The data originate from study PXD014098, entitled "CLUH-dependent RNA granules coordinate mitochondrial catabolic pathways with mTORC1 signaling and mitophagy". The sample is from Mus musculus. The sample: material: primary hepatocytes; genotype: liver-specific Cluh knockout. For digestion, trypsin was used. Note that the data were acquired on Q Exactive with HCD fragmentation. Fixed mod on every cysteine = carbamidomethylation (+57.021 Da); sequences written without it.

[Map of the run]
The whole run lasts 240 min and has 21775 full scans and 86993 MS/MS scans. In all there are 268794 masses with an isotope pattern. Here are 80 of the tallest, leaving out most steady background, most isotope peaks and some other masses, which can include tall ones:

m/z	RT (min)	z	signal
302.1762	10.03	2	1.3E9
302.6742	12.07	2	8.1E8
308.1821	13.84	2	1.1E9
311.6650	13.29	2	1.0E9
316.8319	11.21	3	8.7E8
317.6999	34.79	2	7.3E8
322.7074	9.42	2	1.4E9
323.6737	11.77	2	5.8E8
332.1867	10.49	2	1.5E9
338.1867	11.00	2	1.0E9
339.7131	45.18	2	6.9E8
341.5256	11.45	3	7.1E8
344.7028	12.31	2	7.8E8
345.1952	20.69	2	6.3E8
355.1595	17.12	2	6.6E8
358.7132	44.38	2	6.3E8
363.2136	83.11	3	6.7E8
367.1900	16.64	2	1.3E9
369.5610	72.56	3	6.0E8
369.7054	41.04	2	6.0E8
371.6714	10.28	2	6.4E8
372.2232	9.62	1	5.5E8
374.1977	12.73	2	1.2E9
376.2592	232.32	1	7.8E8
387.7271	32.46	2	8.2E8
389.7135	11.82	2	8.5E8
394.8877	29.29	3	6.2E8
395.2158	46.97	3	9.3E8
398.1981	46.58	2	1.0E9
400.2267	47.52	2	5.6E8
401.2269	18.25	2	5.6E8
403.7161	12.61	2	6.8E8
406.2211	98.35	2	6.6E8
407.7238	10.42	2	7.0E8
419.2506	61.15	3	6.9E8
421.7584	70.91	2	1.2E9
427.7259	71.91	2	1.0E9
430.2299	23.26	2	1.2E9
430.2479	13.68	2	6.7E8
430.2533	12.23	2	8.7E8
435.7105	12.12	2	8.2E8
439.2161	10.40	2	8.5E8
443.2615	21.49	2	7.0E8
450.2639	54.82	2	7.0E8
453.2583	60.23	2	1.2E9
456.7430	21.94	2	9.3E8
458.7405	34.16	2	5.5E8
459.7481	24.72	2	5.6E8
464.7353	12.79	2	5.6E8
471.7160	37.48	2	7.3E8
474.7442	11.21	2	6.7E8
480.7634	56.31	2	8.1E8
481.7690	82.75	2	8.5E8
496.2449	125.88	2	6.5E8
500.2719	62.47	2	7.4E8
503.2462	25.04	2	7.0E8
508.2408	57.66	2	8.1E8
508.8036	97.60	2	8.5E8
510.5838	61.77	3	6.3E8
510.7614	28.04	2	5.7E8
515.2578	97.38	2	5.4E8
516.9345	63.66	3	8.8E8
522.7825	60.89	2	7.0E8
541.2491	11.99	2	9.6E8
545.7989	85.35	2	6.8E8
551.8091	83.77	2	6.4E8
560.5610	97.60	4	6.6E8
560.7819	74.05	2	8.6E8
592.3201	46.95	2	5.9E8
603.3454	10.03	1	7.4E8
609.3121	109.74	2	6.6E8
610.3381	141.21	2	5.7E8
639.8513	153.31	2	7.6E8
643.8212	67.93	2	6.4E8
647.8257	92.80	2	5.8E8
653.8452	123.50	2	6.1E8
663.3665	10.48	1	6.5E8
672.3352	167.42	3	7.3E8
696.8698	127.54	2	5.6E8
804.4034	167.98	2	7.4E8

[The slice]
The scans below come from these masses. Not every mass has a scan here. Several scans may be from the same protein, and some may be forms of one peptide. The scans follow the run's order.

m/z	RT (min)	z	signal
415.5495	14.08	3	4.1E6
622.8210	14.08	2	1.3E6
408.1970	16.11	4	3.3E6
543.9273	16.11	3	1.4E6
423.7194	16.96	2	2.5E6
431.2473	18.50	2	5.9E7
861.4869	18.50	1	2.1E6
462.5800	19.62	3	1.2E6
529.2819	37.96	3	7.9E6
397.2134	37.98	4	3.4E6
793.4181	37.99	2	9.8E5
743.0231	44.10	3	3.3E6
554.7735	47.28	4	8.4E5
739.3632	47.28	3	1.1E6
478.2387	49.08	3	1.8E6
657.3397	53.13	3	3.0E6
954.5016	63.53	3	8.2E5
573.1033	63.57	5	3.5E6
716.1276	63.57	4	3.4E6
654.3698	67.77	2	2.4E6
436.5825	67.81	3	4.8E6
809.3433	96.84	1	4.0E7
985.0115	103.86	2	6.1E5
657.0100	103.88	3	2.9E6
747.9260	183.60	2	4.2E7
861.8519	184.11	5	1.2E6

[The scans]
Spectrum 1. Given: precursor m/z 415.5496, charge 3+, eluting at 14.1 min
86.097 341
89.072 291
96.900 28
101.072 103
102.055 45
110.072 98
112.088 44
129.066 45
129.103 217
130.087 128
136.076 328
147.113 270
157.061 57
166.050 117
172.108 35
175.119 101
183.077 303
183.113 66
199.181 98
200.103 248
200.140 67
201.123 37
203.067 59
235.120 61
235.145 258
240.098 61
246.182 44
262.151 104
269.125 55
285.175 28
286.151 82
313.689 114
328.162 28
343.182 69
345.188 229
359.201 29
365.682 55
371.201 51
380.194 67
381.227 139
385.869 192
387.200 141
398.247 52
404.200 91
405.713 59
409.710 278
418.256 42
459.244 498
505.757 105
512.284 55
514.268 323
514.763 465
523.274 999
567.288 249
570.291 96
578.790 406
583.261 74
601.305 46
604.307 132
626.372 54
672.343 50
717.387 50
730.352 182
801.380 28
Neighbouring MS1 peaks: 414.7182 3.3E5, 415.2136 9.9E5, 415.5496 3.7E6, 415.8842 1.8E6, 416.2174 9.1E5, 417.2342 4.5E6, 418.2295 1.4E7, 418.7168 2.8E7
Best hit: AQQVEAAERSR - 99%
Peak assignments:
523.274	y9++
459.244	y8++
514.763	y9-NH3++
578.790	y10-NH3++
514.268	y9-H2O++
183.077	b2-NH3
409.710	y7++
200.103	b2
345.188	y6++
262.151	y2
101.072	imm. Q
175.119	y1
286.151	int(ER)
672.343	y6-NH3
601.305	y5-NH3
102.055	imm. E
112.088	imm. R-NH3
418.256	y3
172.108	a2
801.380	y7-NH3
328.162	b3

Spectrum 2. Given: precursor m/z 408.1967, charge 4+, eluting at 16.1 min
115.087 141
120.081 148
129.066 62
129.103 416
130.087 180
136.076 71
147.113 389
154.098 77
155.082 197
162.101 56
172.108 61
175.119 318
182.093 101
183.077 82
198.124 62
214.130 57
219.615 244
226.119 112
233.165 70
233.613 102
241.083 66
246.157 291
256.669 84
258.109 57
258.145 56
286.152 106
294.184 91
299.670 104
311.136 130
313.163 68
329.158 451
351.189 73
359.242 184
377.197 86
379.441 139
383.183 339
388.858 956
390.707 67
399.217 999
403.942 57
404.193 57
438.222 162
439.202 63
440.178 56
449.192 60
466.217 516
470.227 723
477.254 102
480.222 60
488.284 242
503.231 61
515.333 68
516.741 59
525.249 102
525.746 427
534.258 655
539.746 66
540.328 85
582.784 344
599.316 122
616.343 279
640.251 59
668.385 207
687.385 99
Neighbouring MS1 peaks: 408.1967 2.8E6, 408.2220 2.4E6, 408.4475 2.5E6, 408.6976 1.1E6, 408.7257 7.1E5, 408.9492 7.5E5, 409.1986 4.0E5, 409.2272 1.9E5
Best hit: DGRHPQGEQMYRR - 99%
Peak assignments:
388.858	y9+++
470.227	y7++
534.258	y8++
466.217	b4
329.158	b3
525.746	y8-NH3++
582.784	y9++
175.119	y1
438.222	a4
379.441	y12++++
226.119	int(PQ)
477.254	y3-NH3
233.613	b4++
525.249	y8-H2O++
377.197	y5++
351.189	int(GRH)
136.076	imm. Y
313.163	y4++
439.202	b8++
198.124	int(PQ-CO)
503.231	b9++
449.192	b4-NH3
404.193	parent-NH3++++ isotope
403.942	parent-NH3++++
214.130	int(GR)
258.109	int(EQ)

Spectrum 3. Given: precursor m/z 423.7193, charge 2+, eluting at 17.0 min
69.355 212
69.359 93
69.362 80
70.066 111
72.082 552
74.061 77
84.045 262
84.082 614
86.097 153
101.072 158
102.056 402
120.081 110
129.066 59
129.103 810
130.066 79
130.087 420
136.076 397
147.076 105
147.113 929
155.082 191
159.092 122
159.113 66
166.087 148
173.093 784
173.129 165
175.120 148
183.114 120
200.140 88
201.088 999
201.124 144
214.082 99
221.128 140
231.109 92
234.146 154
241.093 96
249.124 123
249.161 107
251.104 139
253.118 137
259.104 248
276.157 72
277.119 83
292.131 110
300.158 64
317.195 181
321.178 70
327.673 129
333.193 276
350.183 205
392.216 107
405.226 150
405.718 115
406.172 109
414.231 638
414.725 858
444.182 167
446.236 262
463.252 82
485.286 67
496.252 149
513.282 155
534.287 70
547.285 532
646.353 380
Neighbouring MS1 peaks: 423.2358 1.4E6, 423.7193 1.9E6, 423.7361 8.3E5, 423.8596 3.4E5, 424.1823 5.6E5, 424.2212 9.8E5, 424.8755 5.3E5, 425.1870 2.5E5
Best hit: AEVTEAAR - 99%
Peak assignments:
201.088	b2
173.093	a2
72.082	imm. V
547.285	y5
102.056	imm. E
646.353	y6
446.236	y4
84.045	imm. E-H2O
317.195	y3
175.120	y1
74.061	imm. T
300.158	b3

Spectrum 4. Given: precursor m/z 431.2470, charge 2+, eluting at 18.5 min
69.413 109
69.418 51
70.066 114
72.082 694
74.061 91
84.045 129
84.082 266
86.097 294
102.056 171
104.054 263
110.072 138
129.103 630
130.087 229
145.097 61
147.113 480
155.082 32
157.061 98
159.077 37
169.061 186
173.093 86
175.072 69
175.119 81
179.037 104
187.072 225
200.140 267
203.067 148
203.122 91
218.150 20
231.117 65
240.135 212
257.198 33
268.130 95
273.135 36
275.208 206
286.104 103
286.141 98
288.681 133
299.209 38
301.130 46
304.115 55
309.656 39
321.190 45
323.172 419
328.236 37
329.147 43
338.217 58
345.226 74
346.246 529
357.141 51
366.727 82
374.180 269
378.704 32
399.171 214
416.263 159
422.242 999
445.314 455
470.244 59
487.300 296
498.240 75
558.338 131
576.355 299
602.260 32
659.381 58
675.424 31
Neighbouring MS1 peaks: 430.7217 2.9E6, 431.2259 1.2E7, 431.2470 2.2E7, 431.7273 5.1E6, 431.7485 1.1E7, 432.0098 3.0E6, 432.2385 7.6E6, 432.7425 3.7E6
Best hit: EGVMVAKK - 99%
Peak assignments:
422.242	parent-H2O++
72.082	imm. V
129.103	y1-H2O
346.246	y3
147.113	y1
445.314	y4
576.355	y5
200.140	int(AK)
84.082	imm. K-NH3
104.054	imm. M
130.087	y1-NH3
187.072	b2
399.171	b4-H2O
275.208	y2
169.061	b2-H2O
102.056	a1
288.681	y5++
84.045	imm. E-H2O
286.141	b3
268.130	b3-H2O
203.122	int(VM-CO)
366.727	y7++
498.240	b5-H2O
231.117	int(VM)
338.217	y6++
299.209	int(VAK)
328.236	y3-H2O
159.077	a2
257.198	y2-H2O
675.424	y6

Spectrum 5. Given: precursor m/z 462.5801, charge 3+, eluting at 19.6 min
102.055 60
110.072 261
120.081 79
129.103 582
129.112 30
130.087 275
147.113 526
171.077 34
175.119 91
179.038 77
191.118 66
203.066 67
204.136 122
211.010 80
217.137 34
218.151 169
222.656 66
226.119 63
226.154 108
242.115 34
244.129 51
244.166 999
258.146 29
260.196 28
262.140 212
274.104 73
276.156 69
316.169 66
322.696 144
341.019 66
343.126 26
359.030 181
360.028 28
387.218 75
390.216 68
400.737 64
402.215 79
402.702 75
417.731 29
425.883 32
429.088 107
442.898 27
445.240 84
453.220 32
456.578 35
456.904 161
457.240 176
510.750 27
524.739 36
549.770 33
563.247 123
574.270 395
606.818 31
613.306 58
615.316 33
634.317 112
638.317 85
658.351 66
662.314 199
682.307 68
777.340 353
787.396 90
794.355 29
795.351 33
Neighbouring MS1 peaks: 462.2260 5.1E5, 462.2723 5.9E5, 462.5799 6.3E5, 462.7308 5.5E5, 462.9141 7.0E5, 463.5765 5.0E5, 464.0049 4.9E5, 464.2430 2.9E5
Best hit: RQAQEEAERLR - 90%
Peak assignments:
457.240	parent-NH3+++ isotope
456.904	parent-NH3+++
322.696	y5++
175.119	y1
387.218	y6++
222.656	y3++
102.055	imm. E
613.306	b5
456.578	parent-H2O+++
615.316	y10++
549.770	b9++
129.112	a1

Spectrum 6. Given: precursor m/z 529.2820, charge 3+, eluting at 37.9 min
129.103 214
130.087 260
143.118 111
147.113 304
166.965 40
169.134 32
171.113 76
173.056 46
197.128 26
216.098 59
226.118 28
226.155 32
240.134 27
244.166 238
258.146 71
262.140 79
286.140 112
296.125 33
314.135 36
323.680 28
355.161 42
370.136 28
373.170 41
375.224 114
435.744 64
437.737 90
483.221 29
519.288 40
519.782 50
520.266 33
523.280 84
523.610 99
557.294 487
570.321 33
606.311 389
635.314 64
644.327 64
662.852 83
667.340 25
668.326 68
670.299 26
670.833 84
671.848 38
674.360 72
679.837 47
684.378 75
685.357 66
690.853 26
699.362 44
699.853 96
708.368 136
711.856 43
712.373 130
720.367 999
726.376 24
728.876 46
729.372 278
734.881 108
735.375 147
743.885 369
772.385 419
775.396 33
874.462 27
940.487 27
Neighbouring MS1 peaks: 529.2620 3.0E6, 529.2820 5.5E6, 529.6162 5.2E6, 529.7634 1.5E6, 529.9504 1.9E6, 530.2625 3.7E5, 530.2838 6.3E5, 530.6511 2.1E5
Best hit: VAQRAGEVERDLDK - 99%
Peak assignments:
720.367	b13++
606.311	b11++
743.885	y13++
147.113	y1
130.087	y1-NH3
129.103	y1-H2O
735.375	y13-NH3++
708.368	y12++
712.373	b7
375.224	y3
143.118	a2
734.881	y13-H2O++
523.610	parent-NH3+++
699.853	y12-NH3++
437.737	y7++
523.280	parent-H2O+++
662.852	b12++
262.140	y2
171.113	b2
684.378	a7
699.362	y12-H2O++
711.856	b13-NH3++
775.396	y6
323.680	y5++
940.487	b9
874.462	y7
Probably co-isolated: DGLSQPSEPK, charge 2, m/z 529.26; its peaks: b2 173.056, y2 244.166, b3 286.140, b4 373.170, y5 557.294, y6 685.357, y7 772.385

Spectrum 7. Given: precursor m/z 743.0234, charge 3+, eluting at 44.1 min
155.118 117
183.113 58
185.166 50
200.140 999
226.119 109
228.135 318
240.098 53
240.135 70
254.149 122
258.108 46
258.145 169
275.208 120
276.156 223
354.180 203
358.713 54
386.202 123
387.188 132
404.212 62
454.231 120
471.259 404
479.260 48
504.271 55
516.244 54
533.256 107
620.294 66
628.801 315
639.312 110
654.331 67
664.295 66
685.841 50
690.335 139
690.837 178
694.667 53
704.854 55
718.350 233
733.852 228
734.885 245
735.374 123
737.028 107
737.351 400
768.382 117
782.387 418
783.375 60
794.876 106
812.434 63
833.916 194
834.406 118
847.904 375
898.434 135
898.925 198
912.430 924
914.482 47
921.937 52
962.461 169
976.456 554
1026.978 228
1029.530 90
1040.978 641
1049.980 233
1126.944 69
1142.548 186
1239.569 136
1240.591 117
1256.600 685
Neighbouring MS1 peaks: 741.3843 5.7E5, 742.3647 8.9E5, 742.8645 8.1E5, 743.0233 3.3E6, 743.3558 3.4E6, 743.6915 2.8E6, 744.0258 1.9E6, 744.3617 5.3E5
Best hit: (pyro)-QLREEQQRQQQQMEQEK - 99%
Peak assignments:
912.430	b14++
1040.978	b16++
976.456	b15++
782.387	b12++
737.351	parent-NH3+++
847.904	b13++
718.350	b11++
276.156	y2
258.145	y2-H2O
387.188	y3-NH3
386.202	y3-H2O
639.312	b5
533.256	y4
737.028	parent-H2O+++
794.876	y12++
654.331	b10++
664.295	y5
404.212	y3
240.098	int(EQ-H2O)
258.108	int(EQ)

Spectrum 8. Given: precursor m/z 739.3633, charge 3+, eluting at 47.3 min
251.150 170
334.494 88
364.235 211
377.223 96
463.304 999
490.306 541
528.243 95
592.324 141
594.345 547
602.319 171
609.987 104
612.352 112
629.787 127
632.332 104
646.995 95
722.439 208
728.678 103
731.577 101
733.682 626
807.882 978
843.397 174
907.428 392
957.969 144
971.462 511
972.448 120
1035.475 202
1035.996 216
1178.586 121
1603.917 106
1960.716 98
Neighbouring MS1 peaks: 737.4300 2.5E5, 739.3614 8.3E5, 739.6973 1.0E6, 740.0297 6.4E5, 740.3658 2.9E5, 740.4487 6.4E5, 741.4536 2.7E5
Best hit: MQEEVARREEAAVDAQQQK - 90%
Peak assignments:
807.882	b14++
733.682	parent-NH3+++
971.462	b17++
907.428	b16++
1035.475	b18++
843.397	b15++
602.319	y5
629.787	b10++

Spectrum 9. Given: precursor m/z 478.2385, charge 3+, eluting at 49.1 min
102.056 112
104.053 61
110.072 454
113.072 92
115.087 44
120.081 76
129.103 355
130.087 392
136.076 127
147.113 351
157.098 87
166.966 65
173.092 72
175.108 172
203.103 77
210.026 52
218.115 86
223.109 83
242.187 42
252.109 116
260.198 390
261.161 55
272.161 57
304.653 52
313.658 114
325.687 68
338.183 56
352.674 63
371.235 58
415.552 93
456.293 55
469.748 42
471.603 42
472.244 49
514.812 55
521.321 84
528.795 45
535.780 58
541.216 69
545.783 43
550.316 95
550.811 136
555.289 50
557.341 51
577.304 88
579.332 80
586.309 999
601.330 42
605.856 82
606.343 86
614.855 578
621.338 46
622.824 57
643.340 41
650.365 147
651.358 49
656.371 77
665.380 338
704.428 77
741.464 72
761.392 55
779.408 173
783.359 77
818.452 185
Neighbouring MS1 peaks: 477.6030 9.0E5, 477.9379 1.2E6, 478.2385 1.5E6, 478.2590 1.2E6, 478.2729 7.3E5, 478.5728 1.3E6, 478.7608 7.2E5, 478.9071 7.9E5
Best hit: GMHQSIEEFRAK - 99%
Peak assignments:
110.072	imm. H
130.087	y1-NH3
129.103	y1-H2O
147.113	y1
779.408	y6
650.365	y5
102.056	imm. E
415.552	y10+++
521.321	y4
120.081	imm. F
541.216	b5
325.687	y5++
104.053	imm. M
622.824	y10++
261.161	y4++
761.392	y6-H2O
545.783	y9-NH3++

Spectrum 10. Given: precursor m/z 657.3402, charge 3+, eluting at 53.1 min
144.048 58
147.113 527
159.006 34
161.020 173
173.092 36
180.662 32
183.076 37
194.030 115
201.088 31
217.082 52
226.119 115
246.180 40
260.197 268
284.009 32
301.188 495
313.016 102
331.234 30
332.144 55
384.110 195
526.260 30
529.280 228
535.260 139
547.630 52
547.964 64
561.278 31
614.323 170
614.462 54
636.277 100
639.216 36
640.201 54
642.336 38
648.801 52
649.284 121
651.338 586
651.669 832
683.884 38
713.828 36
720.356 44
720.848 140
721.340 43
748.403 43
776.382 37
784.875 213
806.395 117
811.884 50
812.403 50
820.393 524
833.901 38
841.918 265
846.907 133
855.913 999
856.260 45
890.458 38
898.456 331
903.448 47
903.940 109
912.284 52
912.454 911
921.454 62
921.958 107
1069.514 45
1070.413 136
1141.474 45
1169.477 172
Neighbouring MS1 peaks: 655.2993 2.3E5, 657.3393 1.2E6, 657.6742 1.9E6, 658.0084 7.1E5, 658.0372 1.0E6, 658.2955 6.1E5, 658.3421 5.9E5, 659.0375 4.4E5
Best hit: EAEQEAARRAQAEQAALK - 55% or another sequence or form - 45%
Peak assignments:
855.913	b16++
912.454	b17++
651.669	parent-NH3+++
651.338	parent-H2O+++
147.113	y1
820.393	b15++
260.197	y2
784.875	b14++
614.323	y17+++
720.848	b13++
846.907	b16-H2O++
903.940	b17-NH3++
547.964	y15+++ isotope
547.630	y15+++
811.884	b15-NH3++
903.448	b17-H2O++
748.403	y14-NH3++
683.884	y13-NH3++
183.076	b2-H2O
173.092	a2
201.088	b2
331.234	y3

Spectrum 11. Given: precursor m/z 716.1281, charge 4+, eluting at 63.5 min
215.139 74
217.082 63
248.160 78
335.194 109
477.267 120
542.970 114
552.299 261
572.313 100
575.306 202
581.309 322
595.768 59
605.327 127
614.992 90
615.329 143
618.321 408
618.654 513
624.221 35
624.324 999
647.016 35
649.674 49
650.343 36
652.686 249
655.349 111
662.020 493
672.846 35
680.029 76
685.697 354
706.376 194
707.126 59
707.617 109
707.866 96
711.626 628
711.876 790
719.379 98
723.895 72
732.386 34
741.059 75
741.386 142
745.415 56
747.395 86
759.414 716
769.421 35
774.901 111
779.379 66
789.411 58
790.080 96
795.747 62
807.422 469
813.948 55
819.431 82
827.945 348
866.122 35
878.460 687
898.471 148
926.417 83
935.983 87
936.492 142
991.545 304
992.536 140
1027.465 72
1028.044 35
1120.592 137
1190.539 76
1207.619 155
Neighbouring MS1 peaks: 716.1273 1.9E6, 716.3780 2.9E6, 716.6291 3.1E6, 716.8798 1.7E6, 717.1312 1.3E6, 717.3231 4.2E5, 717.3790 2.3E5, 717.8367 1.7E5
Best hit: LQRLEEEHRAALAHSEIATTQAASTK - 99%
Peak assignments:
624.324	b16+++
711.876	parent-NH3++++
759.414	b13++
878.460	y9
711.626	parent-H2O++++
662.020	b17+++
807.422	y8
685.697	b18+++
827.945	b14++
581.309	b15+++
991.545	y10
552.299	b14+++
706.376	y7
1207.619	y12
898.471	b7
936.492	b16++ isotope
1120.592	y11
605.327	y6
477.267	y5
655.349	y19+++
335.194	y3
719.379	b19+++
935.983	b16++
819.431	b22+++
248.160	y2
723.895	b12++
217.082	int(SE)
795.747	b21+++
789.411	y8-H2O
672.846	y13++
769.421	b6
1028.044	b18++

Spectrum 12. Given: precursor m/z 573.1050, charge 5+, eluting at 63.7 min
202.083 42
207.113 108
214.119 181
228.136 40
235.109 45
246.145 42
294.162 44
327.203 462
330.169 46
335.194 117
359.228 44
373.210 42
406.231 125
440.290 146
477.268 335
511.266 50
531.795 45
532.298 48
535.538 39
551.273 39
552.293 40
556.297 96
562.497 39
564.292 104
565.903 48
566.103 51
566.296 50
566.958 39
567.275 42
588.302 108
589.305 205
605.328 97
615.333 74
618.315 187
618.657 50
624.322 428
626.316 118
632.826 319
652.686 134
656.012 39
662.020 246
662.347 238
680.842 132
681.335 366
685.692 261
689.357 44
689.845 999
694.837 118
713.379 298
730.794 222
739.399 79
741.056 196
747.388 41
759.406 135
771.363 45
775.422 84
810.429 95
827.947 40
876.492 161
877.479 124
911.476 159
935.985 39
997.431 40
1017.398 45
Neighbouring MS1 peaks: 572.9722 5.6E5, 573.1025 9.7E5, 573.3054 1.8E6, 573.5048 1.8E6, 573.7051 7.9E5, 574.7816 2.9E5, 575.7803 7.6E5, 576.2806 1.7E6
Same neutral mass as scan 11, at another charge and at about the same time. Recurring here: scan 11's b14++, b16++, b16+++, b17+++, b18+++, y3, y5 and y6.
Best hit: LQRLEEEHRAALAHSEIATTQAASTK - 90%
Peak assignments:
327.203	int(AALA)
624.322	b16+++
477.268	y5
685.692	b18+++
662.020	b17+++
406.231	y4
335.194	y3
588.302	y6-NH3
605.328	y6
330.169	int(SEI)
294.162	y6-H2O++
827.947	b14++
935.985	b16++

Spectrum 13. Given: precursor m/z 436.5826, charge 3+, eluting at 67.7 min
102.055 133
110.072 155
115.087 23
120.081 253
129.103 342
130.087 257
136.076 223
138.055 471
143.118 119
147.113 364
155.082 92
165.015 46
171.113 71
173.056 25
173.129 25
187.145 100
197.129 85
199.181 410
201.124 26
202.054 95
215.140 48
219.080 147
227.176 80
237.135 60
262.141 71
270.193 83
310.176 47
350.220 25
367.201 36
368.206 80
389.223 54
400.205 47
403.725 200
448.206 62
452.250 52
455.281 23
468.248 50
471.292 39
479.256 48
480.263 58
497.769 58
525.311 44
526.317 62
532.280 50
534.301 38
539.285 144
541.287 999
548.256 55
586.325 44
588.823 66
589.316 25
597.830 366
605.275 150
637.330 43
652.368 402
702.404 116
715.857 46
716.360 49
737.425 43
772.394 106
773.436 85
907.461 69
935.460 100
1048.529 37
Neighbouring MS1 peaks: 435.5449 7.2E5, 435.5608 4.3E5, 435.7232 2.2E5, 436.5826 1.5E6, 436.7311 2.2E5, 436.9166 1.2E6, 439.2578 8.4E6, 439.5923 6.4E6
Best hit: LLSAERAVTGYK - 98%
Peak assignments:
541.287	y10++
199.181	a2
597.830	y11++
147.113	y1
129.103	y1-H2O
130.087	y1-NH3
136.076	imm. Y
102.055	imm. E
143.118	int(AV-CO)
227.176	b2
171.113	int(AV)
588.823	y11-H2O++
497.769	y9++
532.280	y10-H2O++
468.248	y4
310.176	y2
367.201	y3
201.124	int(LS)
173.129	int(LS-CO)
589.316	y11-NH3++

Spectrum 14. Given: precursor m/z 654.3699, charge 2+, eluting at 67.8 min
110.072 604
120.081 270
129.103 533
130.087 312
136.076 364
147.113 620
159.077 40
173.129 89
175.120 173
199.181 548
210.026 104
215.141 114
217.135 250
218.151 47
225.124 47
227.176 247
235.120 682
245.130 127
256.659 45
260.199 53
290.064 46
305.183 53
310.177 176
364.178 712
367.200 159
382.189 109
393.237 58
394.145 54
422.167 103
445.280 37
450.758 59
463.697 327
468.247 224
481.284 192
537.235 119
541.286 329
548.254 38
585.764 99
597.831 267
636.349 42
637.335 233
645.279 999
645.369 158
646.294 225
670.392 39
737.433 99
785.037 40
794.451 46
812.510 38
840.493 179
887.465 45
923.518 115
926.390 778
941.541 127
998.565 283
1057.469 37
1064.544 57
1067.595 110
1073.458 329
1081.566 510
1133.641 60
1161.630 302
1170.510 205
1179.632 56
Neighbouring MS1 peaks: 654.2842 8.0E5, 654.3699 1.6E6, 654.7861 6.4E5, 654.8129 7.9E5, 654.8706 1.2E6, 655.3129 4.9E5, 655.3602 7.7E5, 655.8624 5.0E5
The same neutral mass as scan 13, in a different charge state and at about the same time. Recurring here: that scan's b2, y1, y2, y3, y4, y10++ and y11++.
Best hit: LLSAERAVTGYK - 99%
Peak assignments:
147.113	y1
199.181	a2
129.103	y1-H2O
1081.566	y10
136.076	imm. Y
541.286	y10++
130.087	y1-NH3
1161.630	b11
998.565	b10
597.831	y11++
227.176	b2
468.247	y4
840.493	b8
310.177	y2
367.200	y3
645.369	parent-H2O++
941.541	b9
1133.641	a11
1064.544	y10-NH3
794.451	y7
670.392	b6

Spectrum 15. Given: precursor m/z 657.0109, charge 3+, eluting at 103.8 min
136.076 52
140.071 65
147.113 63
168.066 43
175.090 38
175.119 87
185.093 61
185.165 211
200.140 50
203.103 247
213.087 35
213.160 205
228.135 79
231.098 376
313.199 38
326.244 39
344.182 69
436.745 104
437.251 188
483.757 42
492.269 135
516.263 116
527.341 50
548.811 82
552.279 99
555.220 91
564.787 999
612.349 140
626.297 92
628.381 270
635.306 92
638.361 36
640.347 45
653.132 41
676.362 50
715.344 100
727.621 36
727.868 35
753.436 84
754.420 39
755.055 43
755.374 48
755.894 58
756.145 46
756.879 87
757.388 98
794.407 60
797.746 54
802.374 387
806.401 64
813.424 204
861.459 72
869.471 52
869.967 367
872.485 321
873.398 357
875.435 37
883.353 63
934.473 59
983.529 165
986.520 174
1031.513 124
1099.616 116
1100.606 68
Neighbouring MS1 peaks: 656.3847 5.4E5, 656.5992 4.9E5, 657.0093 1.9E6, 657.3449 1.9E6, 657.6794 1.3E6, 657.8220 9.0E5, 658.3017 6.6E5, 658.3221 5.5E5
Best hit: TEIIRQQNLASYDYVR - 99%
Peak assignments:
802.374	y6
231.098	b2
869.967	y14++
203.103	a2
813.424	y13++
437.251	y3
983.529	b8
492.269	b8++
715.344	y5
552.279	y4
756.879	y12++
175.119	y1
548.811	b9++
228.135	int(NL)
861.459	y14-NH3++
344.182	b3
136.076	imm. Y
200.140	int(NL-CO)
483.757	b8-NH3++
213.087	b2-H2O
Probably co-isolated: VILNPVNTNLSK, charge 2, m/z 656.39; its peaks: y1 147.113, b2 213.160, b3 326.244, y6 676.362, y8 872.485, y10 1099.616

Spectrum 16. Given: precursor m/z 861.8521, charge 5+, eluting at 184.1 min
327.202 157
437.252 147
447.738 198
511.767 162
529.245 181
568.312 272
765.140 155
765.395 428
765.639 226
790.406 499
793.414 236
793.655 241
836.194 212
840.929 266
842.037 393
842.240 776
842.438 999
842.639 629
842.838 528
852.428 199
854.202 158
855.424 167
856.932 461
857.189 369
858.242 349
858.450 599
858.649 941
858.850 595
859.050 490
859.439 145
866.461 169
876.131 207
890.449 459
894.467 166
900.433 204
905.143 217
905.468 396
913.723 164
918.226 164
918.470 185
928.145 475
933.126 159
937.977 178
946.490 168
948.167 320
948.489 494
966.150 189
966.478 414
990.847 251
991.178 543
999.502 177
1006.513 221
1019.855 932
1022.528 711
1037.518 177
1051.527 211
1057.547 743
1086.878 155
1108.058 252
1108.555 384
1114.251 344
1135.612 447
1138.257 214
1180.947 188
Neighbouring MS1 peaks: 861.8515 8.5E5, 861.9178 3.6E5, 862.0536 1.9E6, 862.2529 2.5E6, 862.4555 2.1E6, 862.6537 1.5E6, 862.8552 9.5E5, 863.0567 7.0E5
Best hit: VPAQQLQEAGILSQEELQRLAQGHTTVAELTQREDVYR - 90%
Peak assignments:
842.438	y37^5 2nd isotope
858.649	parent-NH3^5 isotope
1019.855	y26+++
842.240	y37^5 isotope
1057.547	y27+++
1022.528	b10
842.639	y37^5 3rd isotope
858.450	parent-NH3^5
858.850	parent-NH3^5 2nd isotope
991.178	y25+++ isotope
790.406	y13++
948.489	b9-NH3
859.050	parent-NH3^5 3rd isotope
1135.612	b11
842.037	y37^5
858.242	parent-H2O^5
1114.251	b31+++
948.167	y24+++
840.929	y14++
990.847	y25+++
905.143	y23+++
1051.527	b19-NH3++
1180.947	y31+++
937.977	y16++
1037.518	y18++
894.467	b8
437.252	y3

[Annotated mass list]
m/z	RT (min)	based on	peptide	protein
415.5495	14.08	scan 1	AQQVEAAERSR	Plec
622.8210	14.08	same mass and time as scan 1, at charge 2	AQQVEAAERSR	Plec
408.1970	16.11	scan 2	DGRHPQGEQMYRR	Plec
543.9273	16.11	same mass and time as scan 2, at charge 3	DGRHPQGEQMYRR	Plec
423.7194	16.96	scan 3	AEVTEAAR	Plec
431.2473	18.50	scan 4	EGVMVAKK	Plec (or a close relative)
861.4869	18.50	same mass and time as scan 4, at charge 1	EGVMVAKK	Plec (or a close relative)
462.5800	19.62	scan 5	RQAQEEAERLR	Plec
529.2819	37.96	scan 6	VAQRAGEVERDLDK	Plec
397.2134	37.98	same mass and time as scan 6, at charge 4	VAQRAGEVERDLDK	Plec
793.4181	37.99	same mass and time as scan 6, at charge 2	VAQRAGEVERDLDK	Plec
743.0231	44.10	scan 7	(pyro)-QLREEQQRQQQQMEQEK	Plec
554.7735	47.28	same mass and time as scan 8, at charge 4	MQEEVARREEAAVDAQQQK	Plec
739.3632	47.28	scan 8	MQEEVARREEAAVDAQQQK	Plec
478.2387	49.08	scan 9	GMHQSIEEFRAK	Plec
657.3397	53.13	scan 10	EAEQEAARRAQAEQAALK (uncertain)	Plec, if the peptide is right
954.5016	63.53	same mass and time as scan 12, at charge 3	LQRLEEEHRAALAHSEIATTQAASTK	Plec
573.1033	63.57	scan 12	LQRLEEEHRAALAHSEIATTQAASTK	Plec
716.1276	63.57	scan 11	LQRLEEEHRAALAHSEIATTQAASTK	Plec
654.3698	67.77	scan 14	LLSAERAVTGYK	Plec
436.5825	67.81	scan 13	LLSAERAVTGYK	Plec
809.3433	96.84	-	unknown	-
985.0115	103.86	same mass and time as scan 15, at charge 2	TEIIRQQNLASYDYVR	Plec
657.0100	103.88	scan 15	TEIIRQQNLASYDYVR	Plec
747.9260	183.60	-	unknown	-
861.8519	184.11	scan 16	VPAQQLQEAGILSQEELQRLAQGHTTVAELTQREDVYR	Plec

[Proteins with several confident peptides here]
- Scans 1, 2, 3, 4, 5, 6, 7, 8, 9, 11, 12, 13, 14, 15 and 16: 13 peptides of Plectin (Plec, Q9QXS1). These scans cover residues 22-29, 579-592, 609-621, 705-716, 1542-1560, 1582-1592, 1635-1645, 2359-2366, 2674-2690, 2743-2768, 2797-2834, 2911-2922 and 3773-3788 of its 4691 residues. 1 of the peptides could also come from a close relative. Scan 10 may belong here too.